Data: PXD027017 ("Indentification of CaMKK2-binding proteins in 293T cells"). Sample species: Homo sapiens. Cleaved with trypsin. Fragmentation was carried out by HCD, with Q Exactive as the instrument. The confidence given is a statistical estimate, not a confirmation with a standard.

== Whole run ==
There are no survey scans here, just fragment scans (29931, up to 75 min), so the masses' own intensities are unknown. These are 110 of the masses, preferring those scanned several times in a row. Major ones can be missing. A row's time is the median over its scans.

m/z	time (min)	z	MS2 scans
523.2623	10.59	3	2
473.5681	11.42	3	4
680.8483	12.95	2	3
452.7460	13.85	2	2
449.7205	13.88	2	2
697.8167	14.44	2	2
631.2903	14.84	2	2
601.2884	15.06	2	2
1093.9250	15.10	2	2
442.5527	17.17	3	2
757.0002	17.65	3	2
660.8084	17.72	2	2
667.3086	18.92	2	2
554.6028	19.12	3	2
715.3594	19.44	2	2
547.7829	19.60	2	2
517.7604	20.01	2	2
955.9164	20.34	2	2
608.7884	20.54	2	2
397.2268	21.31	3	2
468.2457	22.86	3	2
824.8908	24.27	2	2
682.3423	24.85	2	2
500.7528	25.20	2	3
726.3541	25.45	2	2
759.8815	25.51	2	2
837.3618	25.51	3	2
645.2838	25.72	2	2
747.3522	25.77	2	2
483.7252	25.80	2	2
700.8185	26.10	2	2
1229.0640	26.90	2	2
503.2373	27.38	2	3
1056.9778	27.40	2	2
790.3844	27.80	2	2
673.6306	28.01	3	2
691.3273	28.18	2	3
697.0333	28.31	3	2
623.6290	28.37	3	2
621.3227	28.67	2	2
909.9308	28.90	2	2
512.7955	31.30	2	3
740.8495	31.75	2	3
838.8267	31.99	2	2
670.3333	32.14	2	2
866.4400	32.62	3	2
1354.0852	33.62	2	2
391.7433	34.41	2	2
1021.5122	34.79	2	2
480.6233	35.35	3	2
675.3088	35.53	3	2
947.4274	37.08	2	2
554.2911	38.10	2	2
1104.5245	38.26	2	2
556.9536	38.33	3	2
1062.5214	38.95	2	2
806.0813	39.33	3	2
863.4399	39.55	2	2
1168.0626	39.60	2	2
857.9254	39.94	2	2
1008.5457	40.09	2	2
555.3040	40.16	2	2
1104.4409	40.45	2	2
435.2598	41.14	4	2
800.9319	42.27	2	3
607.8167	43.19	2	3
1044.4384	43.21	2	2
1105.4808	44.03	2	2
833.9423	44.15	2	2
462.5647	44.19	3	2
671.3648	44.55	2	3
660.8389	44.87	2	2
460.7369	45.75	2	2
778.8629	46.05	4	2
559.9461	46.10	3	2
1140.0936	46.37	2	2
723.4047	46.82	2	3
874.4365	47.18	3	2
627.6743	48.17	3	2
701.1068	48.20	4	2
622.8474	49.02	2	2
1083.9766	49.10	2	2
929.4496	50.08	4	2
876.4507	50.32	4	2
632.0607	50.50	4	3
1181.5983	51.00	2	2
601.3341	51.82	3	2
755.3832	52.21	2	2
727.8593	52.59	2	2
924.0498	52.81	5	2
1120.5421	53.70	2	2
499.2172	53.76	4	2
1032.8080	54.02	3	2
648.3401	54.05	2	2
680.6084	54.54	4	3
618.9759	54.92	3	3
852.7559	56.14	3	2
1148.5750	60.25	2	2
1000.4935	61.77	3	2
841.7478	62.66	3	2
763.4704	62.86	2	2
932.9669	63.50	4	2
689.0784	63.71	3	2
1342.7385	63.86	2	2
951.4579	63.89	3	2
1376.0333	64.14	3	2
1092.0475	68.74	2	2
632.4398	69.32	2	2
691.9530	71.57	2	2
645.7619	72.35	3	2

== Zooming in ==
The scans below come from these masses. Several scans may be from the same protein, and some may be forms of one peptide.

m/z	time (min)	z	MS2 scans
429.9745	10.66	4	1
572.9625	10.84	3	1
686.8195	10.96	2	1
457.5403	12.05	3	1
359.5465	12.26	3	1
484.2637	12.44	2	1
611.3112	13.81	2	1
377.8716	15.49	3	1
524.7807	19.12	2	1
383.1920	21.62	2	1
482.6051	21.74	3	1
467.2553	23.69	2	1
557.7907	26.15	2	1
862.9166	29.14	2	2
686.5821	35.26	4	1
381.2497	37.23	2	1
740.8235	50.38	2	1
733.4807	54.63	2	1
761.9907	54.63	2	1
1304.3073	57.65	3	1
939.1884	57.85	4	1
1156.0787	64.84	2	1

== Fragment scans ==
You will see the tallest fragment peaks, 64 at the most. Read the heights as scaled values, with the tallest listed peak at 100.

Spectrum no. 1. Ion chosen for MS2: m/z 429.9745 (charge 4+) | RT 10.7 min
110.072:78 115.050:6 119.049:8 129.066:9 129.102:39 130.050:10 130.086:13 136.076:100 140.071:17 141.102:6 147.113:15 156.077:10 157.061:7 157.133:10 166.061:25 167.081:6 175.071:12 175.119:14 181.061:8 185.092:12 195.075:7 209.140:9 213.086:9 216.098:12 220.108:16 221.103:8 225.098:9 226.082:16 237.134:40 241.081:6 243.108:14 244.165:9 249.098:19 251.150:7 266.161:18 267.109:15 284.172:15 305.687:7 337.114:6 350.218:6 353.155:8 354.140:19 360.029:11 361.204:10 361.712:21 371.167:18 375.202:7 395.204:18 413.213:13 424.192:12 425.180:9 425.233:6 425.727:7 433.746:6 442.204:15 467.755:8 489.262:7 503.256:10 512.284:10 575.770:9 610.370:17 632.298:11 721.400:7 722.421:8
Hits: {"VHLDK(+57.02)AQQNNVEHK": "outside chance, 35%", "VHLD(+57.02)KAQQNNVEHK": "outside chance, 35%", "other": "outside chance, 30%"}
The fragments leave the site open.
From: Small ribosomal subunit protein eS7 (RPS7, P62081), if the peptide is right
What each peak is for the first candidate:
110.072 78 immonium H
115.050 6 unknown
119.049 8 unknown
129.066 9 unknown
129.102 39 y1-H2O
130.050 10 unknown
130.086 13 y1-NH3
136.076 100 unknown
140.071 17 unknown
141.102 6 unknown
147.113 15 y1
156.077 10 unknown
157.061 7 unknown
157.133 10 unknown
166.061 25 unknown
167.081 6 unknown
175.071 12 unknown
175.119 14 unknown
181.061 8 unknown
185.092 12 unknown
195.075 7 unknown
209.140 9 a2
213.086 9 unknown
216.098 12 unknown
220.108 16 unknown
221.103 8 unknown
225.098 9 unknown
226.082 16 unknown
237.134 40 b2
241.081 6 unknown
243.108 14 unknown
244.165 9 unknown
249.098 19 unknown
251.150 7 unknown
266.161 18 y2-H2O
267.109 15 unknown
284.172 15 y2
305.687 7 unknown
337.114 6 unknown
350.218 6 b3
353.155 8 unknown
354.140 19 unknown
360.029 11 unknown
361.204 10 b6++
361.712 21 unknown
371.167 18 internal QQN
375.202 7 unknown
395.204 18 y3-H2O
413.213 13 y3
424.192 12 unknown
425.180 9 unknown
425.233 6 b7++
425.727 7 unknown
433.746 6 unknown
442.204 15 internal AQQN
467.755 8 unknown
489.262 7 b8++
503.256 10 unknown
512.284 10 y4
575.770 9 unknown
610.370 17 unknown
632.298 11 unknown
721.400 7 b6
722.421 8 unknown

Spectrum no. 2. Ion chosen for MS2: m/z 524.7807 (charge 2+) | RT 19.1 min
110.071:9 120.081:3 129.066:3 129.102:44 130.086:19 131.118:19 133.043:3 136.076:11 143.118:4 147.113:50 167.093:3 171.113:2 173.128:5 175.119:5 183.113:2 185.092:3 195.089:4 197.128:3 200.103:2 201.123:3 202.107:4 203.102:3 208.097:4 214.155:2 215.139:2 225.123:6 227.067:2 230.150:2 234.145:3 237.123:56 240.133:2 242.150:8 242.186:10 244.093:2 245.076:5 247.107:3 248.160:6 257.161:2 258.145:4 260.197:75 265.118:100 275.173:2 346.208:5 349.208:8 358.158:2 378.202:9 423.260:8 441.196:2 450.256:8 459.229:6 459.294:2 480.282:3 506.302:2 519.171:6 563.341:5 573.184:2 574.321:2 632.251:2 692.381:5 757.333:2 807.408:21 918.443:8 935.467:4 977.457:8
Hits: {"LQDELTTTK": "secure, 99%"}
From: Protein phosphatase 1 regulatory subunit 21 (PPP1R21, Q6ZMI0)
What each peak is:
110.071 9 unknown
120.081 3 unknown
129.066 3 unknown
129.102 44 y1-H2O
130.086 19 y1-NH3
131.118 19 unknown
133.043 3 unknown
136.076 11 unknown
143.118 4 unknown
147.113 50 y1
167.093 3 unknown
171.113 2 unknown
173.128 5 unknown
175.119 5 unknown
183.113 2 unknown
185.092 3 unknown
195.089 4 unknown
197.128 3 unknown
200.103 2 unknown
201.123 3 unknown
202.107 4 unknown
203.102 3 unknown
208.097 4 unknown
214.155 2 a2
215.139 2 unknown
225.123 6 b2-NH3
227.067 2 unknown
230.150 2 y2-H2O
234.145 3 unknown
237.123 56 unknown
240.133 2 unknown
242.150 8 b2
242.186 10 unknown
244.093 2 unknown
245.076 5 unknown
247.107 3 unknown
248.160 6 y2
257.161 2 unknown
258.145 4 unknown
260.197 75 unknown
265.118 100 unknown
275.173 2 unknown
346.208 5 unknown
349.208 8 y3
358.158 2 internal DEL
378.202 9 unknown
423.260 8 unknown
441.196 2 unknown
450.256 8 y4
459.229 6 y8-H2O++
459.294 2 unknown
480.282 3 unknown
506.302 2 unknown
519.171 6 unknown
563.341 5 y5
573.184 2 unknown
574.321 2 unknown
632.251 2 unknown
692.381 5 y6
757.333 2 unknown
807.408 21 y7
918.443 8 y8-NH3
935.467 4 y8
977.457 8 unknown

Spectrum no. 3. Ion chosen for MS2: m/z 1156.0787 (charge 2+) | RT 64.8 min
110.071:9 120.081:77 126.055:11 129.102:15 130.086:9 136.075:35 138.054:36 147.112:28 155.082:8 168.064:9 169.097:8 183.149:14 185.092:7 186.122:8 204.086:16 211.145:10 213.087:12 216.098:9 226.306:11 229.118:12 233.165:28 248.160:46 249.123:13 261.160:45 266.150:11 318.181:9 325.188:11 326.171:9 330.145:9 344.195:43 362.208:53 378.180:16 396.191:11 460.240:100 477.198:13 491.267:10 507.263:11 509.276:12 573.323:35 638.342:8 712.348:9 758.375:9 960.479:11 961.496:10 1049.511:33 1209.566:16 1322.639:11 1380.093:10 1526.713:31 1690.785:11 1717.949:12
Hits: {"IFTFLYGFLC(+57.02)PSYELPDTK": "probable, 90%"}
From: Kinetochore protein NDC80 homolog (NDC80, O14777)
What each peak is:
110.071 9 unknown
120.081 77 immonium F
126.055 11 unknown
129.102 15 y1-H2O
130.086 9 y1-NH3
136.075 35 immonium Y
138.054 36 unknown
147.112 28 y1
155.082 8 unknown
168.064 9 unknown
169.097 8 unknown
183.149 14 internal LP-CO
185.092 7 internal PS
186.122 8 unknown
204.086 16 unknown
211.145 10 internal LP
213.087 12 internal PD
216.098 9 unknown
226.306 11 unknown
229.118 12 unknown
233.165 28 a2
248.160 46 y2
249.123 13 internal FT
261.160 45 b2
266.150 11 unknown
318.181 9 internal GFL
325.188 11 unknown
326.171 9 internal LPD
330.145 9 unknown
344.195 43 b3-H2O
362.208 53 b3
378.180 16 internal FTF-H2O
396.191 11 internal FTF
460.240 100 y4
477.198 13 internal PSYE
491.267 10 b4-H2O
507.263 11 unknown
509.276 12 b4
573.323 35 y5
638.342 8 unknown
712.348 9 unknown
758.375 9 unknown
960.479 11 unknown
961.496 10 unknown
1049.511 33 y9
1209.566 16 unknown
1322.639 11 y11
1380.093 10 unknown
1526.713 31 y13
1690.785 11 unknown
1717.949 12 unknown

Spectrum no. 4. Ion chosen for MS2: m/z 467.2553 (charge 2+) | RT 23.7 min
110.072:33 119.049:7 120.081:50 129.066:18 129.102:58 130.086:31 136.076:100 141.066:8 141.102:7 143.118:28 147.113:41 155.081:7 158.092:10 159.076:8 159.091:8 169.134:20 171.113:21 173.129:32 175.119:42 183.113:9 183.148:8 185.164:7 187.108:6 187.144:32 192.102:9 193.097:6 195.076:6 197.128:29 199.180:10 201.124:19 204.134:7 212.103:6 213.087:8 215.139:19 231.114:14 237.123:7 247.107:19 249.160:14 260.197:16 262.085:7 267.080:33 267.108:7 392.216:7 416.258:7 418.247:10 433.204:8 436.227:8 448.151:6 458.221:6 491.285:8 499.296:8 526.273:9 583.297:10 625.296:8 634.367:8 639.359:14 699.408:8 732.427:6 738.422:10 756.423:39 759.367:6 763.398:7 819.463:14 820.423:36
Hits: {"LGENM(+15.99)ILK": "secure, 99%"}
From: Elongation factor Ts, mitochondrial (TSFM, P43897)
What each peak is:
110.072 33 unknown
119.049 7 unknown
120.081 50 unknown
129.066 18 unknown
129.102 58 y1-H2O
130.086 31 y1-NH3
136.076 100 unknown
141.066 8 unknown
141.102 7 unknown
143.118 28 a2
147.113 41 y1
155.081 7 unknown
158.092 10 unknown
159.076 8 unknown
159.091 8 unknown
169.134 20 unknown
171.113 21 b2
173.129 32 unknown
175.119 42 unknown
183.113 9 unknown
183.148 8 unknown
185.164 7 unknown
187.108 6 unknown
187.144 32 unknown
192.102 9 unknown
193.097 6 unknown
195.076 6 unknown
197.128 29 unknown
199.180 10 unknown
201.124 19 unknown
204.134 7 unknown
212.103 6 unknown
213.087 8 unknown
215.139 19 unknown
231.114 14 unknown
237.123 7 unknown
247.107 19 unknown
249.160 14 unknown
260.197 16 y2
262.085 7 unknown
267.080 33 unknown
267.108 7 unknown
392.216 7 unknown
416.258 7 unknown
418.247 10 unknown
433.204 8 unknown
436.227 8 unknown
448.151 6 unknown
458.221 6 unknown
491.285 8 unknown
499.296 8 unknown
526.273 9 unknown
583.297 10 unknown
625.296 8 unknown
634.367 8 unknown
639.359 14 unknown
699.408 8 y6-CH4SO
732.427 6 unknown
738.422 10 unknown
756.423 39 y7-CH4SO
759.367 6 unknown
763.398 7 y6
819.463 14 unknown
820.423 36 y7

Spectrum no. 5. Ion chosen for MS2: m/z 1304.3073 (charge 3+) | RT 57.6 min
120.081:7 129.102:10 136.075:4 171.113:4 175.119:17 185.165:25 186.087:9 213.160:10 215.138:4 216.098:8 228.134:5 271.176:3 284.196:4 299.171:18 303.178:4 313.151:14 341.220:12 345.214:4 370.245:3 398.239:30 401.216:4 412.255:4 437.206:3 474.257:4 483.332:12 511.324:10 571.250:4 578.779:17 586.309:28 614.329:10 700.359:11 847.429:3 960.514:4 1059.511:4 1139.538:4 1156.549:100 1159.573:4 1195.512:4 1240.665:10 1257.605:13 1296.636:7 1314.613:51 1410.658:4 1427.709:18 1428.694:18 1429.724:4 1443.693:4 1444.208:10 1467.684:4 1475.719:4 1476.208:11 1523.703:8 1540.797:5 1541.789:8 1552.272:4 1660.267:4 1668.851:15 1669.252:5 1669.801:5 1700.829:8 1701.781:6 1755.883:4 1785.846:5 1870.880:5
Hits: {"LVQGISFSQPTC(+57.02)PDHM(+15.99)LLNSQLLGTPGSSQNPWQR selected as M+1": "probable, 95%"}
From: Serine/threonine-protein kinase Chk1 (CHEK1, O14757)
What each peak is:
120.081 7 immonium F
129.102 10 unknown
136.075 4 unknown
171.113 4 internal GI
175.119 17 y1
185.165 25 a2
186.087 9 internal QG
213.160 10 b2
215.138 4 unknown
216.098 8 internal SQ
228.134 5 internal VQ
271.176 3 unknown
284.196 4 internal LLG
299.171 18 internal QGI
303.178 4 y2
313.151 14 internal SQP
341.220 12 b3
345.214 4 unknown
370.245 3 a4
398.239 30 b4
401.216 4 unknown
412.255 4 internal QLLG
437.206 3 unknown
474.257 4 unknown
483.332 12 a5
511.324 10 b5
571.250 4 internal PGSSQN
578.779 17 y10++
586.309 28 y4
614.329 10 unknown
700.359 11 y5
847.429 3 unknown
960.514 4 b9
1059.511 4 y9
1139.538 4 y10-NH3
1156.549 100 y10
1159.573 4 unknown
1195.512 4 unknown
1240.665 10 unknown
1257.605 13 y11
1296.636 7 y23++
1314.613 51 y12
1410.658 4 y13-NH3
1427.709 18 y13
1428.694 18 unknown
1429.724 4 unknown
1443.693 4 y26-CH4SO++
1444.208 10 unknown
1467.684 4 unknown
1475.719 4 y26++
1476.208 11 y26++ 13C
1523.703 8 unknown
1540.797 5 y14
1541.789 8 y14 13C
1552.272 4 unknown
1660.267 4 unknown
1668.851 15 y15
1669.252 5 unknown
1669.801 5 unknown
1700.829 8 unknown
1701.781 6 unknown
1755.883 4 y16
1785.846 5 unknown
1870.880 5 unknown

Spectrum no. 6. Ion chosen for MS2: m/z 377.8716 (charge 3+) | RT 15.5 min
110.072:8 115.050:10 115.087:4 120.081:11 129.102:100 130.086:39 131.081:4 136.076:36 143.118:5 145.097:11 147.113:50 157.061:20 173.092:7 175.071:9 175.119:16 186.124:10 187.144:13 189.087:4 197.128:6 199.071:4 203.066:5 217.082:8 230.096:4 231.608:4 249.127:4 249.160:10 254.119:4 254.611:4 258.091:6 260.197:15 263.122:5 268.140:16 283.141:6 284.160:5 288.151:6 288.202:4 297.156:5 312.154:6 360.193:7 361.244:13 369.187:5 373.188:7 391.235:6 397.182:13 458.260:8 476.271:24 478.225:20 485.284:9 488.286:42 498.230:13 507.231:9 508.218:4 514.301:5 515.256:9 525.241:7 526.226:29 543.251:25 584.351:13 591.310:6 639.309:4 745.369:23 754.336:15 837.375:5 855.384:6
Hits: {"QREEIDTLK": "secure, 99%"}
From: Protein phosphatase 1 regulatory subunit 21 (PPP1R21, Q6ZMI0)
What each peak is:
110.072 8 unknown
115.050 10 unknown
115.087 4 unknown
120.081 11 unknown
129.102 100 y1-H2O
130.086 39 y1-NH3
131.081 4 unknown
136.076 36 unknown
143.118 5 unknown
145.097 11 unknown
147.113 50 y1
157.061 20 unknown
173.092 7 unknown
175.071 9 unknown
175.119 16 unknown
186.124 10 unknown
187.144 13 unknown
189.087 4 unknown
197.128 6 unknown
199.071 4 unknown
203.066 5 unknown
217.082 8 unknown
230.096 4 unknown
231.608 4 unknown
249.127 4 unknown
249.160 10 unknown
254.119 4 unknown
254.611 4 unknown
258.091 6 unknown
260.197 15 y2
263.122 5 b4-H2O++
268.140 16 b2-NH3
283.141 6 unknown
284.160 5 unknown
288.151 6 unknown
288.202 4 unknown
297.156 5 unknown
312.154 6 unknown
360.193 7 unknown
361.244 13 y3
369.187 5 unknown
373.188 7 unknown
391.235 6 unknown
397.182 13 b3-NH3
458.260 8 y4-H2O
476.271 24 y4
478.225 20 unknown
485.284 9 unknown
488.286 42 unknown
498.230 13 unknown
507.231 9 unknown
508.218 4 unknown
514.301 5 unknown
515.256 9 a4
525.241 7 b4-H2O
526.226 29 b4-NH3
543.251 25 b4
584.351 13 unknown
591.310 6 unknown
639.309 4 b5-NH3
745.369 23 unknown
754.336 15 b6-NH3
837.375 5 unknown
855.384 6 b7-NH3

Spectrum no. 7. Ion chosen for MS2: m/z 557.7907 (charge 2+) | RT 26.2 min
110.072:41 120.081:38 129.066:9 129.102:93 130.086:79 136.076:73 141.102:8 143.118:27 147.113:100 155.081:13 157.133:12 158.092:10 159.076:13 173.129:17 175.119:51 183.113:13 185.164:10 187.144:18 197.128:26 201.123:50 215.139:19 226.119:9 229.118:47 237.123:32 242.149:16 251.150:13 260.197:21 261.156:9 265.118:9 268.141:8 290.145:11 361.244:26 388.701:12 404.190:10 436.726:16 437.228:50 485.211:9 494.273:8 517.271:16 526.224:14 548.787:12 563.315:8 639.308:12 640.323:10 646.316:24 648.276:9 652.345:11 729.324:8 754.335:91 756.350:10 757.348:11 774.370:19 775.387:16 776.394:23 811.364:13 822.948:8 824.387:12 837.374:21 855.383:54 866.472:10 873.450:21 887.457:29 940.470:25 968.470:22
Compared with scan 6, the neutral mass is about 17.03 Da lighter. Recurring here: that scan's y1, y2 and y3. Moved by the same mass: scan 6's b4 to 526.224.
Hits: {"(-17.03)-QREEIDTLK": "secure, 99%"}
From: Protein phosphatase 1 regulatory subunit 21 (PPP1R21, Q6ZMI0)
What each peak is:
110.072 41 unknown
120.081 38 unknown
129.066 9 unknown
129.102 93 y1-H2O
130.086 79 y1-NH3
136.076 73 unknown
141.102 8 unknown
143.118 27 unknown
147.113 100 y1
155.081 13 unknown
157.133 12 unknown
158.092 10 unknown
159.076 13 unknown
173.129 17 unknown
175.119 51 unknown
183.113 13 unknown
185.164 10 unknown
187.144 18 unknown
197.128 26 unknown
201.123 50 unknown
215.139 19 unknown
226.119 9 unknown
229.118 47 unknown
237.123 32 unknown
242.149 16 unknown
251.150 13 unknown
260.197 21 y2
261.156 9 unknown
265.118 9 unknown
268.141 8 b2
290.145 11 unknown
361.244 26 y3
388.701 12 unknown
404.190 10 unknown
436.726 16 unknown
437.228 50 unknown
485.211 9 unknown
494.273 8 unknown
517.271 16 unknown
526.224 14 b4
548.787 12 precursor-H2O++
563.315 8 unknown
639.308 12 b5
640.323 10 unknown
646.316 24 unknown
648.276 9 unknown
652.345 11 unknown
729.324 8 unknown
754.335 91 b6
756.350 10 unknown
757.348 11 unknown
774.370 19 unknown
775.387 16 unknown
776.394 23 unknown
811.364 13 unknown
822.948 8 unknown
824.387 12 unknown
837.374 21 b7-H2O
855.383 54 b7
866.472 10 unknown
873.450 21 unknown
887.457 29 unknown
940.470 25 a8
968.470 22 b8

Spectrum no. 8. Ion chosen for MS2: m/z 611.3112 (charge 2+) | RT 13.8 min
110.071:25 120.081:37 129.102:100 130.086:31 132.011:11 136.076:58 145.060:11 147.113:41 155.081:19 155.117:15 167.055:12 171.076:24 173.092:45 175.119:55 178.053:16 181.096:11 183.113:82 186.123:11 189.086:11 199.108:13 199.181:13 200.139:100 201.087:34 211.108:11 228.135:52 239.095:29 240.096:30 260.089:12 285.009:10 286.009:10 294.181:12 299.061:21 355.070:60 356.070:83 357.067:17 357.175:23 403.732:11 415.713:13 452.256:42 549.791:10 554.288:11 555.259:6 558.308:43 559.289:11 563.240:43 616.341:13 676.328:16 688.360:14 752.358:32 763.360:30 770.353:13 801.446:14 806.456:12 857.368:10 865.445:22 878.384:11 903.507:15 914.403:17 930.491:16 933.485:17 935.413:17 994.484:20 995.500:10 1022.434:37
Hits: {"NLELSQDM(+15.99)KK": "secure, 99%"}
From: Protein phosphatase 1 regulatory subunit 21 (PPP1R21, Q6ZMI0)
What each peak is:
110.071 25 unknown
120.081 37 unknown
129.102 100 y1-H2O
130.086 31 y1-NH3
132.011 11 unknown
136.076 58 unknown
145.060 11 unknown
147.113 41 y1
155.081 19 unknown
155.117 15 unknown
167.055 12 unknown
171.076 24 unknown
173.092 45 unknown
175.119 55 unknown
178.053 16 unknown
181.096 11 unknown
183.113 82 unknown
186.123 11 unknown
189.086 11 unknown
199.108 13 unknown
199.181 13 unknown
200.139 100 a2
201.087 34 unknown
211.108 11 b2-NH3
228.135 52 b2
239.095 29 unknown
240.096 30 unknown
260.089 12 unknown
285.009 10 unknown
286.009 10 unknown
294.181 12 unknown
299.061 21 unknown
355.070 60 unknown
356.070 83 unknown
357.067 17 unknown
357.175 23 b3
403.732 11 unknown
415.713 13 unknown
452.256 42 b4-H2O
549.791 10 unknown
554.288 11 y9++
555.259 6 unknown
558.308 43 unknown
559.289 11 unknown
563.240 43 unknown
616.341 13 unknown
676.328 16 unknown
688.360 14 y6-CH4SO
752.358 32 y6
763.360 30 unknown
770.353 13 unknown
801.446 14 y7-CH4SO
806.456 12 unknown
857.368 10 unknown
865.445 22 y7
878.384 11 unknown
903.507 15 unknown
914.403 17 unknown
930.491 16 y8-CH4SO
933.485 17 unknown
935.413 17 unknown
994.484 20 y8
995.500 10 unknown
1022.434 37 unknown

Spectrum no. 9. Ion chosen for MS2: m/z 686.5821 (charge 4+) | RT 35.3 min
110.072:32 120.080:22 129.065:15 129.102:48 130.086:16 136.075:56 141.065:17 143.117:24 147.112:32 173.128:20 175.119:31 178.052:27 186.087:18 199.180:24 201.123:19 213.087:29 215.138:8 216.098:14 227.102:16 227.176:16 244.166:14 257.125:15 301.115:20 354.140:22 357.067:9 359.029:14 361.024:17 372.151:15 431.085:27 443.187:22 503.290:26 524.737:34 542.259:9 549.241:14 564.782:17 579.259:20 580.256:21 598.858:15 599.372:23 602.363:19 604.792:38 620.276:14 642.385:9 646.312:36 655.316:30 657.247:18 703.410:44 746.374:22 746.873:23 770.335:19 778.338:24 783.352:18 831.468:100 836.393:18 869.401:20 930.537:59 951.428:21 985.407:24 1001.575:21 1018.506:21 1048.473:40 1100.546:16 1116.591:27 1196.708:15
Hits: {"TNHIGHTGYLNTVTVSPDGSLC(+57.02)ASGGK": "probable, 90%"}
From: Small ribosomal subunit protein RACK1 (RACK1, P63244)
What each peak is:
110.072 32 immonium H
120.080 22 unknown
129.065 15 unknown
129.102 48 y1-H2O
130.086 16 y1-NH3
136.075 56 immonium Y
141.065 17 unknown
143.117 24 unknown
147.112 32 y1
173.128 20 unknown
175.119 31 unknown
178.052 27 unknown
186.087 18 unknown
199.180 24 unknown
201.123 19 unknown
213.087 29 unknown
215.138 8 unknown
216.098 14 b2
227.102 16 unknown
227.176 16 unknown
244.166 14 unknown
257.125 15 unknown
301.115 20 unknown
354.140 22 unknown
357.067 9 unknown
359.029 14 unknown
361.024 17 unknown
372.151 15 unknown
431.085 27 unknown
443.187 22 unknown
503.290 26 unknown
524.737 34 y11++
542.259 9 unknown
549.241 14 unknown
564.782 17 unknown
579.259 20 y6
580.256 21 unknown
598.858 15 unknown
599.372 23 unknown
602.363 19 unknown
604.792 38 b11++
620.276 14 unknown
642.385 9 unknown
646.312 36 b12-H2O++
655.316 30 b12++
657.247 18 unknown
703.410 44 unknown
746.374 22 b14-H2O++
746.873 23 b14-NH3++
770.335 19 unknown
778.338 24 unknown
783.352 18 unknown
831.468 100 unknown
836.393 18 y9
869.401 20 unknown
930.537 59 unknown
951.428 21 y10
985.407 24 unknown
1001.575 21 unknown
1018.506 21 unknown
1048.473 40 y11
1100.546 16 unknown
1116.591 27 unknown
1196.708 15 unknown

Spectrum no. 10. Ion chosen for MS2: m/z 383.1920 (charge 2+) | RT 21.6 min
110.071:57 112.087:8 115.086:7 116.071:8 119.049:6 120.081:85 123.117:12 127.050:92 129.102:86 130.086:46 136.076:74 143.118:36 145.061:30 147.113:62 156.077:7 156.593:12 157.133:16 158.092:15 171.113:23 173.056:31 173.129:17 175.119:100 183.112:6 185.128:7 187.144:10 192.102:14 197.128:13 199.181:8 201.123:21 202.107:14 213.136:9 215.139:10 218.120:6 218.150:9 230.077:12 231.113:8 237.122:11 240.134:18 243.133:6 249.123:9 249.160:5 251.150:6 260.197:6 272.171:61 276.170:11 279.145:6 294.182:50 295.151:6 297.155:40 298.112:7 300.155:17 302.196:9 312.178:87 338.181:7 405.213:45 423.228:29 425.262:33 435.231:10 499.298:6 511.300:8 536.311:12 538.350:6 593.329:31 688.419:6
Hits: {"GDGLEFK": "secure, 99%"}
From: Serine/threonine-protein kinase Chk1 (CHEK1, O14757)
What each peak is:
110.071 57 unknown
112.087 8 unknown
115.086 7 unknown
116.071 8 unknown
119.049 6 unknown
120.081 85 immonium F
123.117 12 unknown
127.050 92 unknown
129.102 86 y1-H2O
130.086 46 y1-NH3
136.076 74 unknown
143.118 36 unknown
145.061 30 a2
147.113 62 y1
156.077 7 unknown
156.593 12 unknown
157.133 16 unknown
158.092 15 unknown
171.113 23 unknown
173.056 31 b2
173.129 17 unknown
175.119 100 unknown
183.112 6 unknown
185.128 7 unknown
187.144 10 unknown
192.102 14 unknown
197.128 13 unknown
199.181 8 unknown
201.123 21 unknown
202.107 14 unknown
213.136 9 unknown
215.139 10 unknown
218.120 6 unknown
218.150 9 unknown
230.077 12 b3
231.113 8 unknown
237.122 11 unknown
240.134 18 unknown
243.133 6 unknown
249.123 9 unknown
249.160 5 unknown
251.150 6 unknown
260.197 6 unknown
272.171 61 unknown
276.170 11 y2-H2O
279.145 6 unknown
294.182 50 y2
295.151 6 unknown
297.155 40 unknown
298.112 7 unknown
300.155 17 internal GLE
302.196 9 unknown
312.178 87 unknown
338.181 7 unknown
405.213 45 y3-H2O
423.228 29 y3
425.262 33 unknown
435.231 10 unknown
499.298 6 unknown
511.300 8 unknown
536.311 12 y4
538.350 6 unknown
593.329 31 y5
688.419 6 unknown

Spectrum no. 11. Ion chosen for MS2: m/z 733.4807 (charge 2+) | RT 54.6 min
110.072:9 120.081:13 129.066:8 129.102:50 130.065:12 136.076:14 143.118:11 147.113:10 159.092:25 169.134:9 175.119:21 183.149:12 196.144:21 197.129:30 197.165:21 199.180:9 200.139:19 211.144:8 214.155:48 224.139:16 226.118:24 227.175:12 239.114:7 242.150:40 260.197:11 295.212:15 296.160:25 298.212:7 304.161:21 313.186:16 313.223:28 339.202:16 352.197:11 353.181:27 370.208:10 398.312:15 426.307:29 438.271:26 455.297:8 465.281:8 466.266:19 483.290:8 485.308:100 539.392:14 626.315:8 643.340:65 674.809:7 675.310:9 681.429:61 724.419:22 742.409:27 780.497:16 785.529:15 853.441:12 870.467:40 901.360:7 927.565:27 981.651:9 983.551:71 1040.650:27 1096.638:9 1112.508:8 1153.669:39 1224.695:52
Hits: {"KAIIIFVPVPQLK": "secure, 99%"}
From: Small ribosomal subunit protein eS7 (RPS7, P62081)
What each peak is:
110.072 9 unknown
120.081 13 immonium F
129.066 8 unknown
129.102 50 y1-H2O
130.065 12 unknown
136.076 14 unknown
143.118 11 unknown
147.113 10 y1
159.092 25 unknown
169.134 9 unknown
175.119 21 unknown
183.149 12 unknown
196.144 21 unknown
197.129 30 unknown
197.165 21 unknown
199.180 9 unknown
200.139 19 b2
211.144 8 unknown
214.155 48 unknown
224.139 16 unknown
226.118 24 unknown
227.175 12 unknown
239.114 7 unknown
242.150 40 unknown
260.197 11 y2
295.212 15 b3-H2O
296.160 25 unknown
298.212 7 internal AII
304.161 21 unknown
313.186 16 unknown
313.223 28 b3
339.202 16 internal PQL
352.197 11 unknown
353.181 27 unknown
370.208 10 unknown
398.312 15 a4
426.307 29 b4
438.271 26 internal VPQL
455.297 8 unknown
465.281 8 unknown
466.266 19 unknown
483.290 8 unknown
485.308 100 y4
539.392 14 b5
626.315 8 unknown
643.340 65 unknown
674.809 7 unknown
675.310 9 unknown
681.429 61 y6
724.419 22 unknown
742.409 27 unknown
780.497 16 y7
785.529 15 b7
853.441 12 unknown
870.467 40 unknown
901.360 7 unknown
927.565 27 y8
981.651 9 b9
983.551 71 unknown
1040.650 27 y9
1096.638 9 unknown
1112.508 8 unknown
1153.669 39 unknown
1224.695 52 unknown

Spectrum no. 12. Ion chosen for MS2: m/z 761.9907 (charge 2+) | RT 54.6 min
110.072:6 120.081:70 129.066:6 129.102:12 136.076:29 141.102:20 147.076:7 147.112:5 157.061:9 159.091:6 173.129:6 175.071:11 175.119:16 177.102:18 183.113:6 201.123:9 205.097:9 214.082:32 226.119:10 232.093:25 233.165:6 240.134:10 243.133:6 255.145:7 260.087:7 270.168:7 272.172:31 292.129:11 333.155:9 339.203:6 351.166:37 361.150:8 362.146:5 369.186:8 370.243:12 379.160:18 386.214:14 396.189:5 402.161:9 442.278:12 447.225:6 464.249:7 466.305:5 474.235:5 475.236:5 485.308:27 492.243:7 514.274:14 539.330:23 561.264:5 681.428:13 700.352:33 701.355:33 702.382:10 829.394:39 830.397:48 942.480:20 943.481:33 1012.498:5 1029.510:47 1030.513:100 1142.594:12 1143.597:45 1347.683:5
Hits: unassigned

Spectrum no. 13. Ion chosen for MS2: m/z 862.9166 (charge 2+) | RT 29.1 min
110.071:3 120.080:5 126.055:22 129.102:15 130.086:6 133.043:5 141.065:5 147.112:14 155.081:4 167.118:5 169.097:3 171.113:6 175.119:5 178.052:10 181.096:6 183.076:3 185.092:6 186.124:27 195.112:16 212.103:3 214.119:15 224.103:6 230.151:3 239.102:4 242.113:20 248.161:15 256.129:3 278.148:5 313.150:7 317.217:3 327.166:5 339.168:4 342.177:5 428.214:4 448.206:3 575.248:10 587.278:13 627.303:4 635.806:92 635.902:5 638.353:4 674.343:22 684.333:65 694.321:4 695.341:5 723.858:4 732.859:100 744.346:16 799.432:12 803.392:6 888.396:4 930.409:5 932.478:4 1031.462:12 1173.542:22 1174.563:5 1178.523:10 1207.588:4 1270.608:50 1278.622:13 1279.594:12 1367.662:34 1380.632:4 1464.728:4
Hits: {"GTTPPPPSWEPNSQTK selected as M+1": "secure, 99%"}
From: Serine/threonine-protein kinase LATS1 (LATS1, O95835)
What each peak is:
110.071 3 unknown
120.080 5 unknown
126.055 22 unknown
129.102 15 y1-H2O
130.086 6 y1-NH3
133.043 5 unknown
141.065 5 b2-H2O
147.112 14 y1
155.081 4 unknown
167.118 5 internal PP-CO
169.097 3 unknown
171.113 6 unknown
175.119 5 unknown
178.052 10 unknown
181.096 6 unknown
183.076 3 unknown
185.092 6 internal PS
186.124 27 unknown
195.112 16 internal PP
212.103 3 internal PN
214.119 15 unknown
224.103 6 unknown
230.151 3 y2-H2O
239.102 4 unknown
242.113 20 b3-H2O
248.161 15 y2
256.129 3 unknown
278.148 5 unknown
313.150 7 unknown
317.217 3 unknown
327.166 5 unknown
339.168 4 b4-H2O
342.177 5 unknown
428.214 4 unknown
448.206 3 unknown
575.248 10 unknown
587.278 13 y10++
627.303 4 y11-NH3++
635.806 92 y11++
635.902 5 unknown
638.353 4 unknown
674.343 22 y6
684.333 65 y12++
694.321 4 internal PPPSWE
695.341 5 unknown
723.858 4 y13-H2O++
732.859 100 y13++
744.346 16 unknown
799.432 12 unknown
803.392 6 y7
888.396 4 unknown
930.409 5 unknown
932.478 4 unknown
1031.462 12 unknown
1173.542 22 y10
1174.563 5 unknown
1178.523 10 unknown
1207.588 4 unknown
1270.608 50 y11
1278.622 13 unknown
1279.594 12 unknown
1367.662 34 y12
1380.632 4 unknown
1464.728 4 y13

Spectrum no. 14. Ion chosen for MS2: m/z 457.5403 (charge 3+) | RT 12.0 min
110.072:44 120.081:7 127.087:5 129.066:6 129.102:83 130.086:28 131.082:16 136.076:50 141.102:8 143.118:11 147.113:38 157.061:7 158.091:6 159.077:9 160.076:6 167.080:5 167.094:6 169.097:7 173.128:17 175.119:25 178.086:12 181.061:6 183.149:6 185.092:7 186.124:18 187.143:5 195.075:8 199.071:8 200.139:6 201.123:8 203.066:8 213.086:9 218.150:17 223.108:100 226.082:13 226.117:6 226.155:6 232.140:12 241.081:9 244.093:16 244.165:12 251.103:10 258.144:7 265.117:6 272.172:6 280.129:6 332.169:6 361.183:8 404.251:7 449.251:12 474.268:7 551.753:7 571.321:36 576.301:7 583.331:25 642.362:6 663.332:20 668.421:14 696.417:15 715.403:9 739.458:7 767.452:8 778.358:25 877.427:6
Hits: {"SYENVDSGDKEK": "secure, 99%"}
From: Serine/threonine-protein kinase LATS1 (LATS1, O95835)
What each peak is:
110.072 44 unknown
120.081 7 unknown
127.087 5 unknown
129.066 6 unknown
129.102 83 y1-H2O
130.086 28 y1-NH3
131.082 16 unknown
136.076 50 immonium Y
141.102 8 unknown
143.118 11 unknown
147.113 38 y1
157.061 7 unknown
158.091 6 unknown
159.077 9 unknown
160.076 6 unknown
167.080 5 unknown
167.094 6 unknown
169.097 7 unknown
173.128 17 unknown
175.119 25 unknown
178.086 12 unknown
181.061 6 unknown
183.149 6 unknown
185.092 7 unknown
186.124 18 unknown
187.143 5 unknown
195.075 8 unknown
199.071 8 unknown
200.139 6 unknown
201.123 8 unknown
203.066 8 unknown
213.086 9 unknown
218.150 17 unknown
223.108 100 a2
226.082 13 unknown
226.117 6 unknown
226.155 6 unknown
232.140 12 unknown
241.081 9 unknown
244.093 16 unknown
244.165 12 unknown
251.103 10 b2
258.144 7 y2-H2O
265.117 6 unknown
272.172 6 unknown
280.129 6 unknown
332.169 6 y6++
361.183 8 unknown
404.251 7 y3
449.251 12 unknown
474.268 7 unknown
551.753 7 y10-H2O++
571.321 36 unknown
576.301 7 y5
583.331 25 unknown
642.362 6 unknown
663.332 20 y6
668.421 14 unknown
696.417 15 unknown
715.403 9 unknown
739.458 7 unknown
767.452 8 unknown
778.358 25 y7
877.427 6 y8

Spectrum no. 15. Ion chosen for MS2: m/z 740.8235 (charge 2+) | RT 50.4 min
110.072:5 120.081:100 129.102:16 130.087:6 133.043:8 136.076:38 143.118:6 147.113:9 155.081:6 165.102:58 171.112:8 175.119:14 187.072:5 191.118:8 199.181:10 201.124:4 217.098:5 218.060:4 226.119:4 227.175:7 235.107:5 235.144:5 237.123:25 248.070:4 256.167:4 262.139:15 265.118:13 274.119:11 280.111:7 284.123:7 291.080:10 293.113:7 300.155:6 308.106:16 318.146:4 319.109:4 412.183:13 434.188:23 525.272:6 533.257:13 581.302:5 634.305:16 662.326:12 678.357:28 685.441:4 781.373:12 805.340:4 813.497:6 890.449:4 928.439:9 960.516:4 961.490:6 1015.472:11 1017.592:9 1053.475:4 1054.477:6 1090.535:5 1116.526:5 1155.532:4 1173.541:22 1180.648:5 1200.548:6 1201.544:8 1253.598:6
Hits: {"FC(+57.02)GTSFFTVGDDK": "secure, 99%"}
From: DDB1- and CUL4-associated factor 13 (DCAF13, Q9NV06)
What each peak is:
110.072 5 unknown
120.081 100 immonium F
129.102 16 y1-H2O
130.087 6 y1-NH3
133.043 8 immonium C(cam)
136.076 38 unknown
143.118 6 unknown
147.113 9 y1
155.081 6 unknown
165.102 58 unknown
171.112 8 unknown
175.119 14 unknown
187.072 5 unknown
191.118 8 unknown
199.181 10 unknown
201.124 4 unknown
217.098 5 unknown
218.060 4 unknown
226.119 4 unknown
227.175 7 unknown
235.107 5 unknown
235.144 5 unknown
237.123 25 unknown
248.070 4 unknown
256.167 4 unknown
262.139 15 y2
265.118 13 unknown
274.119 11 unknown
280.111 7 a2
284.123 7 unknown
291.080 10 unknown
293.113 7 unknown
300.155 6 unknown
308.106 16 b2
318.146 4 unknown
319.109 4 internal C(+57.02)GT
412.183 13 unknown
434.188 23 y4
525.272 6 unknown
533.257 13 y5
581.302 5 unknown
634.305 16 y6
662.326 12 unknown
678.357 28 unknown
685.441 4 unknown
781.373 12 y7
805.340 4 unknown
813.497 6 unknown
890.449 4 unknown
928.439 9 y8
960.516 4 unknown
961.490 6 unknown
1015.472 11 y9
1017.592 9 unknown
1053.475 4 unknown
1054.477 6 unknown
1090.535 5 unknown
1116.526 5 y10
1155.532 4 y11-H2O
1173.541 22 y11
1180.648 5 unknown
1200.548 6 unknown
1201.544 8 unknown
1253.598 6 unknown

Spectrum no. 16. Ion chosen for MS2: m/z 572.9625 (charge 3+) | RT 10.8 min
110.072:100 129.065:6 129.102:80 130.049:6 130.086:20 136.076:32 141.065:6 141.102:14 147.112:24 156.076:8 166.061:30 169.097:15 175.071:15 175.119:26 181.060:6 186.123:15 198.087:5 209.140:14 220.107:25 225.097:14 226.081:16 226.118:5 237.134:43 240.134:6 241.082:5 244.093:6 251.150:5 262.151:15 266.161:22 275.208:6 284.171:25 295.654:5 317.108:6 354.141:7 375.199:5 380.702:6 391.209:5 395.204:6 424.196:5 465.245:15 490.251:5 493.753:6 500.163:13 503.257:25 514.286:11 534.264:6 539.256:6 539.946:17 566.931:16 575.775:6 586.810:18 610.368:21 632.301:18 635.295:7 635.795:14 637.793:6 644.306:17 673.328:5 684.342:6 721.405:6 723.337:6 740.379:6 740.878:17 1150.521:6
Hits: {"VHLDK(+57.02)AQQNNVEHK": "favoured, 70%", "other": "outside chance, 30%"}
From: Small ribosomal subunit protein eS7 (RPS7, P62081), if the peptide is right
What each peak is:
110.072 100 immonium H
129.065 6 unknown
129.102 80 y1-H2O
130.049 6 unknown
130.086 20 y1-NH3
136.076 32 unknown
141.065 6 unknown
141.102 14 unknown
147.112 24 y1
156.076 8 unknown
166.061 30 unknown
169.097 15 unknown
175.071 15 unknown
175.119 26 unknown
181.060 6 unknown
186.123 15 unknown
198.087 5 unknown
209.140 14 a2
220.107 25 unknown
225.097 14 unknown
226.081 16 unknown
226.118 5 unknown
237.134 43 b2
240.134 6 unknown
241.082 5 unknown
244.093 6 unknown
251.150 5 unknown
262.151 15 unknown
266.161 22 y2-H2O
275.208 6 unknown
284.171 25 y2
295.654 5 unknown
317.108 6 unknown
354.141 7 unknown
375.199 5 unknown
380.702 6 unknown
391.209 5 unknown
395.204 6 y3-H2O
424.196 5 unknown
465.245 15 b4
490.251 5 unknown
493.753 6 unknown
500.163 13 unknown
503.257 25 unknown
514.286 11 unknown
534.264 6 y9++
539.256 6 unknown
539.946 17 unknown
566.931 16 unknown
575.775 6 unknown
586.810 18 unknown
610.368 21 unknown
632.301 18 unknown
635.295 7 unknown
635.795 14 unknown
637.793 6 unknown
644.306 17 unknown
673.328 5 unknown
684.342 6 y11++
721.405 6 b6
723.337 6 y6-NH3
740.379 6 unknown
740.878 17 y12++
1150.521 6 unknown

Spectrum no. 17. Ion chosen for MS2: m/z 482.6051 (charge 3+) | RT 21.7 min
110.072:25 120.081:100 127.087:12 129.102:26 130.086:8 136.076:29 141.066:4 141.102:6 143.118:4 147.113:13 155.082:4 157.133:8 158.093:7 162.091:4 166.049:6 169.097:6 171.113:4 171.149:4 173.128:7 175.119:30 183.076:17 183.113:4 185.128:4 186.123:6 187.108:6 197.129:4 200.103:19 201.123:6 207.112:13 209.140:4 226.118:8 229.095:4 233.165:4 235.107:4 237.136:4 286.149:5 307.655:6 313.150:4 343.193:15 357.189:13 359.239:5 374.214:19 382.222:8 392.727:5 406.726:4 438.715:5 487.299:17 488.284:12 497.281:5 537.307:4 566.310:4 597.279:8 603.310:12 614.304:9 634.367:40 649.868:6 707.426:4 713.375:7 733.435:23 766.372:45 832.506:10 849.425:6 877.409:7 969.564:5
Hits: {"FSGK(+57.02)HVVFIAQR": "favoured, 65%", "FSGKH(+57.02)VVFIAQR": "outside chance, 10%", "other": "outside chance, 25%"}
The fragments leave the site open.
From: Small ribosomal subunit protein eS7 (RPS7, P62081), if the peptide is right
What each peak is for the first candidate:
110.072 25 immonium H
120.081 100 immonium F
127.087 12 unknown
129.102 26 unknown
130.086 8 unknown
136.076 29 unknown
141.066 4 unknown
141.102 6 unknown
143.118 4 unknown
147.113 13 unknown
155.082 4 unknown
157.133 8 internal IA-CO
158.093 7 y1-NH3
162.091 4 unknown
166.049 6 unknown
169.097 6 unknown
171.113 4 unknown
171.149 4 unknown
173.128 7 unknown
175.119 30 y1
183.076 17 unknown
183.113 4 unknown
185.128 4 internal IA
186.123 6 unknown
187.108 6 unknown
197.129 4 unknown
200.103 19 internal AQ
201.123 6 unknown
207.112 13 a2
209.140 4 internal HV-CO
226.118 8 unknown
229.095 4 unknown
233.165 4 unknown
235.107 4 b2
237.136 4 internal HV
286.149 5 y2-NH3
307.655 6 b5++
313.150 4 unknown
343.193 15 unknown
357.189 13 b6++
359.239 5 unknown
374.214 19 y3
382.222 8 unknown
392.727 5 unknown
406.726 4 b7++
438.715 5 unknown
487.299 17 y4
488.284 12 unknown
497.281 5 unknown
537.307 4 unknown
566.310 4 unknown
597.279 8 b5-NH3
603.310 12 unknown
614.304 9 b5
634.367 40 y5
649.868 6 y11++
707.426 4 unknown
713.375 7 b6
733.435 23 y6
766.372 45 unknown
832.506 10 y7
849.425 6 unknown
877.409 7 unknown
969.564 5 y8

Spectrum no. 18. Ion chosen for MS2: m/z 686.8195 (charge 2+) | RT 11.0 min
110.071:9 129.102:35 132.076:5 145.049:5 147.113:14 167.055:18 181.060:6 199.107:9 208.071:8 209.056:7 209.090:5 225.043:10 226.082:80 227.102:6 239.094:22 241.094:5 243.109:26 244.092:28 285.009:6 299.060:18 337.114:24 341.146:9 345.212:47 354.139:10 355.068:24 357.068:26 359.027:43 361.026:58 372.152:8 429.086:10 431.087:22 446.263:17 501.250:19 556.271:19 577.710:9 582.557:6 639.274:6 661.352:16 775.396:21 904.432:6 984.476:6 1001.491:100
Hits: {"ENQPENSQTPTK": "secure, 99%"}
From: Cell division cycle protein 20 homolog (CDC20, Q12834)
What each peak is:
110.071 9 unknown
129.102 35 y1-H2O
132.076 5 unknown
145.049 5 unknown
147.113 14 y1
167.055 18 unknown
181.060 6 unknown
199.107 9 internal TP
208.071 8 unknown
209.056 7 unknown
209.090 5 internal PE-H2O
225.043 10 unknown
226.082 80 b2-H2O
227.102 6 internal PE
239.094 22 unknown
241.094 5 unknown
243.109 26 internal NQ
244.092 28 b2
285.009 6 unknown
299.060 18 unknown
337.114 24 unknown
341.146 9 internal PEN
345.212 47 y3
354.139 10 b3-H2O
355.068 24 unknown
357.068 26 unknown
359.027 43 unknown
361.026 58 unknown
372.152 8 b3
429.086 10 unknown
431.087 22 unknown
446.263 17 y4
501.250 19 y9++
556.271 19 y10-H2O++
577.710 9 unknown
582.557 6 unknown
639.274 6 unknown
661.352 16 y6
775.396 21 y7
904.432 6 y8
984.476 6 unknown
1001.491 100 y9

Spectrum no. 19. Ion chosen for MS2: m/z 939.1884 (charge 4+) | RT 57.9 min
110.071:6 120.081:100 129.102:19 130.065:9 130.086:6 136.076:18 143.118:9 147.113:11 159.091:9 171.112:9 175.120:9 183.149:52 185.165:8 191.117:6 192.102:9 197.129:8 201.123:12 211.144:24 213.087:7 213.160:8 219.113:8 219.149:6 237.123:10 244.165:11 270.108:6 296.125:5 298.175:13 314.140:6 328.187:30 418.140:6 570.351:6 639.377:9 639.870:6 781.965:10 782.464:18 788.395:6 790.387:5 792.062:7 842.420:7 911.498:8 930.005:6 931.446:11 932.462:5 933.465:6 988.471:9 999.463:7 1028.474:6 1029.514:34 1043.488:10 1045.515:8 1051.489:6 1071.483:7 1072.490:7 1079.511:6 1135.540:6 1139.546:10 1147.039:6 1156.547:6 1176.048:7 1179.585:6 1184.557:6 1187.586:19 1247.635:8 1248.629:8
Hits: {"PEGYEIC(+57.02)HDGKVVTIFSASNYYEEGSNRGAYIK": "outside chance, 35%", "other": "favoured, 65%"}
What each peak is:
110.071 6 immonium H
120.081 100 immonium F
129.102 19 y1-H2O
130.065 9 unknown
130.086 6 y1-NH3
136.076 18 immonium Y
143.118 9 unknown
147.113 11 y1
159.091 9 unknown
171.112 9 unknown
175.120 9 unknown
183.149 52 unknown
185.165 8 unknown
191.117 6 unknown
192.102 9 unknown
197.129 8 unknown
201.123 12 unknown
211.144 24 unknown
213.087 7 unknown
213.160 8 unknown
219.113 8 unknown
219.149 6 unknown
237.123 10 unknown
244.165 11 unknown
270.108 6 unknown
296.125 5 unknown
298.175 13 unknown
314.140 6 unknown
328.187 30 unknown
418.140 6 unknown
570.351 6 unknown
639.377 9 unknown
639.870 6 unknown
781.965 10 unknown
782.464 18 unknown
788.395 6 unknown
790.387 5 y21+++
792.062 7 unknown
842.420 7 unknown
911.498 8 unknown
930.005 6 unknown
931.446 11 unknown
932.462 5 unknown
933.465 6 unknown
988.471 9 unknown
999.463 7 unknown
1028.474 6 y18++
1029.514 34 unknown
1043.488 10 unknown
1045.515 8 unknown
1051.489 6 unknown
1071.483 7 unknown
1072.490 7 unknown
1079.511 6 unknown
1135.540 6 y20++
1139.546 10 unknown
1147.039 6 unknown
1156.547 6 unknown
1176.048 7 b21-NH3++
1179.585 6 unknown
1184.557 6 b21++
1187.586 19 unknown
1247.635 8 unknown
1248.629 8 unknown

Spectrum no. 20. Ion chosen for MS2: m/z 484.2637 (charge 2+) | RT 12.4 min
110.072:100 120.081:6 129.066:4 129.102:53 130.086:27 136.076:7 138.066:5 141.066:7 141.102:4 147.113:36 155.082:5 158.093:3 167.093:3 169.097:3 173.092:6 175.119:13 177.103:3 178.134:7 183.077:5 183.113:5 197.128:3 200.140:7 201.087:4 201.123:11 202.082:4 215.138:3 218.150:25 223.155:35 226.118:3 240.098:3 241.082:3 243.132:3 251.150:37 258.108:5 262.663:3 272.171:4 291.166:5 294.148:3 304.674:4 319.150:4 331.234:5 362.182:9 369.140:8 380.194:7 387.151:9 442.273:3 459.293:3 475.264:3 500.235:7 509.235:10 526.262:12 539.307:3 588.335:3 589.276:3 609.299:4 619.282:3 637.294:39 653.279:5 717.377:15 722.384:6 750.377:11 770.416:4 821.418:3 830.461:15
Hits: {"HLEEQIAK": "secure, 99%"}
From: Kinetochore protein NDC80 homolog (NDC80, O14777)
What each peak is:
110.072 100 immonium H
120.081 6 unknown
129.066 4 unknown
129.102 53 y1-H2O
130.086 27 y1-NH3
136.076 7 unknown
138.066 5 unknown
141.066 7 unknown
141.102 4 unknown
147.113 36 y1
155.082 5 unknown
158.093 3 unknown
167.093 3 unknown
169.097 3 unknown
173.092 6 unknown
175.119 13 unknown
177.103 3 unknown
178.134 7 unknown
183.077 5 unknown
183.113 5 unknown
197.128 3 unknown
200.140 7 y2-H2O
201.087 4 unknown
201.123 11 y2-NH3
202.082 4 unknown
215.138 3 internal LE-CO
218.150 25 y2
223.155 35 a2
226.118 3 unknown
240.098 3 internal EQ-H2O
241.082 3 unknown
243.132 3 internal LE
251.150 37 b2
258.108 5 internal EQ
262.663 3 unknown
272.171 4 unknown
291.166 5 unknown
294.148 3 unknown
304.674 4 unknown
319.150 4 b5++
331.234 5 y3
362.182 9 b3-H2O
369.140 8 internal EEQ-H2O
380.194 7 b3
387.151 9 internal EEQ
442.273 3 unknown
459.293 3 y4
475.264 3 precursor-H2O++
500.235 7 internal LEEQ
509.235 10 b4
526.262 12 unknown
539.307 3 unknown
588.335 3 y5
589.276 3 unknown
609.299 4 a5
619.282 3 b5-H2O
637.294 39 b5
653.279 5 unknown
717.377 15 y6
722.384 6 a6
750.377 11 b6
770.416 4 unknown
821.418 3 b7
830.461 15 y7

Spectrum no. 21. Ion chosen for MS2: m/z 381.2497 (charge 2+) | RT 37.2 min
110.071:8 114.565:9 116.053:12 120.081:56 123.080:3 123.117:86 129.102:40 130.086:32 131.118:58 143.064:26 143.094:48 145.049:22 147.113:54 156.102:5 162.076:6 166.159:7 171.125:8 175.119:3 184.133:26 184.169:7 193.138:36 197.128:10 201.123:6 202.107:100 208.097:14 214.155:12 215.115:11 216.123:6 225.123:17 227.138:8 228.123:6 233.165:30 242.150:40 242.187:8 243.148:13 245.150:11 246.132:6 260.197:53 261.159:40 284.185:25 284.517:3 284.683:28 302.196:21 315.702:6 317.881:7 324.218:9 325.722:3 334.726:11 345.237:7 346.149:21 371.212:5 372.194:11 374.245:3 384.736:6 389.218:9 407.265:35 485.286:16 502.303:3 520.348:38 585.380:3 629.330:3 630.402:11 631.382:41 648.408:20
Hits: {"IAGFIIK": "probable, 95%"}
From: Fibrous sheath-interacting protein 2 (FSIP2, Q5CZC0)
What each peak is:
110.071 8 unknown
114.565 9 unknown
116.053 12 unknown
120.081 56 immonium F
123.080 3 unknown
123.117 86 unknown
129.102 40 y1-H2O
130.086 32 y1-NH3
131.118 58 unknown
143.064 26 unknown
143.094 48 unknown
145.049 22 unknown
147.113 54 y1
156.102 5 unknown
162.076 6 unknown
166.159 7 unknown
171.125 8 unknown
175.119 3 unknown
184.133 26 unknown
184.169 7 unknown
193.138 36 unknown
197.128 10 unknown
201.123 6 unknown
202.107 100 unknown
208.097 14 unknown
214.155 12 a3
215.115 11 unknown
216.123 6 unknown
225.123 17 unknown
227.138 8 unknown
228.123 6 unknown
233.165 30 unknown
242.150 40 b3
242.187 8 y2-H2O
243.148 13 unknown
245.150 11 unknown
246.132 6 unknown
260.197 53 y2
261.159 40 unknown
284.185 25 unknown
284.517 3 unknown
284.683 28 unknown
302.196 21 unknown
315.702 6 unknown
317.881 7 unknown
324.218 9 unknown
325.722 3 unknown
334.726 11 unknown
345.237 7 unknown
346.149 21 unknown
371.212 5 unknown
372.194 11 unknown
374.245 3 internal FII
384.736 6 unknown
389.218 9 b4
407.265 35 unknown
485.286 16 unknown
502.303 3 b5
520.348 38 y4
585.380 3 unknown
629.330 3 unknown
630.402 11 unknown
631.382 41 y6-NH3
648.408 20 y6

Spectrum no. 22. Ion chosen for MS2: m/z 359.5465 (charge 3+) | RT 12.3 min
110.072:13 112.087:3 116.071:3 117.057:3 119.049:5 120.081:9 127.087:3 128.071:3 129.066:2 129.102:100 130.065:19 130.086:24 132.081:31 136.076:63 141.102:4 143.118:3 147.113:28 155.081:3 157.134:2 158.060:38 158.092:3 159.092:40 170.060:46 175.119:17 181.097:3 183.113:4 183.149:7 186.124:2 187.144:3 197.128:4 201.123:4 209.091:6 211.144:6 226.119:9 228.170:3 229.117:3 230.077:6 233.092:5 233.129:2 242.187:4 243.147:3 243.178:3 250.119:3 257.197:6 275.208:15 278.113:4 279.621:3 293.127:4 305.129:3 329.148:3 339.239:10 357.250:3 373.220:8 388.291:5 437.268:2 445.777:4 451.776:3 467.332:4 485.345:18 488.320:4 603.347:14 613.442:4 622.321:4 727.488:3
Hits: {"WYNKPLKK": "secure, 99%"}
From: Serine/threonine-protein kinase Chk1 (CHEK1, O14757)
What each peak is:
110.072 13 unknown
112.087 3 unknown
116.071 3 unknown
117.057 3 unknown
119.049 5 unknown
120.081 9 unknown
127.087 3 unknown
128.071 3 unknown
129.066 2 unknown
129.102 100 y1-H2O
130.065 19 unknown
130.086 24 y1-NH3
132.081 31 unknown
136.076 63 immonium Y
141.102 4 unknown
143.118 3 unknown
147.113 28 y1
155.081 3 unknown
157.134 2 unknown
158.060 38 unknown
158.092 3 unknown
159.092 40 immonium W
170.060 46 unknown
175.119 17 unknown
181.097 3 unknown
183.113 4 unknown
183.149 7 unknown
186.124 2 unknown
187.144 3 unknown
197.128 4 unknown
201.123 4 unknown
209.091 6 unknown
211.144 6 unknown
226.119 9 unknown
228.170 3 unknown
229.117 3 unknown
230.077 6 unknown
233.092 5 unknown
233.129 2 unknown
242.187 4 unknown
243.147 3 unknown
243.178 3 y4++
250.119 3 unknown
257.197 6 y2-H2O
275.208 15 y2
278.113 4 unknown
279.621 3 unknown
293.127 4 unknown
305.129 3 unknown
329.148 3 unknown
339.239 10 internal KPL
357.250 3 unknown
373.220 8 unknown
388.291 5 y3
437.268 2 y7-NH3++
445.777 4 y7++
451.776 3 unknown
467.332 4 y4-H2O
485.345 18 y4
488.320 4 unknown
603.347 14 unknown
613.442 4 y5
622.321 4 unknown
727.488 3 y6

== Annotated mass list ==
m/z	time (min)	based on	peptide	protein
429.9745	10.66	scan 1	VHLDK(+57.02)AQQNNVEHK (only a guess)	RPS7, if the peptide is right
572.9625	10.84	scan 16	VHLDK(+57.02)AQQNNVEHK (uncertain)	RPS7, if the peptide is right
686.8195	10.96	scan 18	ENQPENSQTPTK	CDC20
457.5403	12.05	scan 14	SYENVDSGDKEK	LATS1
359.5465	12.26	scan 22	WYNKPLKK	CHEK1
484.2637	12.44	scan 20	HLEEQIAK	NDC80
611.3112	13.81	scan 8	NLELSQDM(+15.99)KK	PPP1R21
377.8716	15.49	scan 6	QREEIDTLK	PPP1R21
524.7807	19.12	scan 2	LQDELTTTK	PPP1R21
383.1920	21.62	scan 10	GDGLEFK	CHEK1
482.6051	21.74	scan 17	FSGK(+57.02)HVVFIAQR (uncertain)	RPS7, if the peptide is right
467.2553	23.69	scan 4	LGENM(+15.99)ILK	TSFM
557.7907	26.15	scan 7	(-17.03)-QREEIDTLK	PPP1R21
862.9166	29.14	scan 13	GTTPPPPSWEPNSQTK selected as M+1	LATS1
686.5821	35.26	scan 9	TNHIGHTGYLNTVTVSPDGSLC(+57.02)ASGGK	RACK1
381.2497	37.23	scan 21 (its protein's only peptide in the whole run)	IAGFIIK	FSIP2 (rests on one peptide)
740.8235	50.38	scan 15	FC(+57.02)GTSFFTVGDDK	DCAF13
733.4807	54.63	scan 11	KAIIIFVPVPQLK	RPS7
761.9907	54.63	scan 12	unlabelled	-
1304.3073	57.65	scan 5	LVQGISFSQPTC(+57.02)PDHM(+15.99)LLNSQLLGTPGSSQNPWQR selected as M+1	CHEK1
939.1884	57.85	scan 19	PEGYEIC(+57.02)HDGKVVTIFSASNYYEEGSNRGAYIK (only a guess)	-
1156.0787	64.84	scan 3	IFTFLYGFLC(+57.02)PSYELPDTK	NDC80

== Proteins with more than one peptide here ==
- Scans 2, 6, 7 and 8: 3 peptides of Protein phosphatase 1 regulatory subunit 21 (PPP1R21, Q6ZMI0). These scans cover residues 381-390, 727-735 and 759-767 of its 780 residues.
- Scans 3 and 20: 2 peptides of Kinetochore protein NDC80 homolog (NDC80, O14777). These scans cover residues 128-146 and 599-606 of its 642 residues.
- Scans 5, 10 and 22: 3 peptides of Serine/threonine-protein kinase Chk1 (CHEK1, O14757). These scans cover residues 264-271, 338-372 and 446-452 of its 476 residues.
- Scans 13 and 14: 2 peptides of Serine/threonine-protein kinase LATS1 (LATS1, O95835). These scans cover residues 260-275 and 596-607 of its 1130 residues.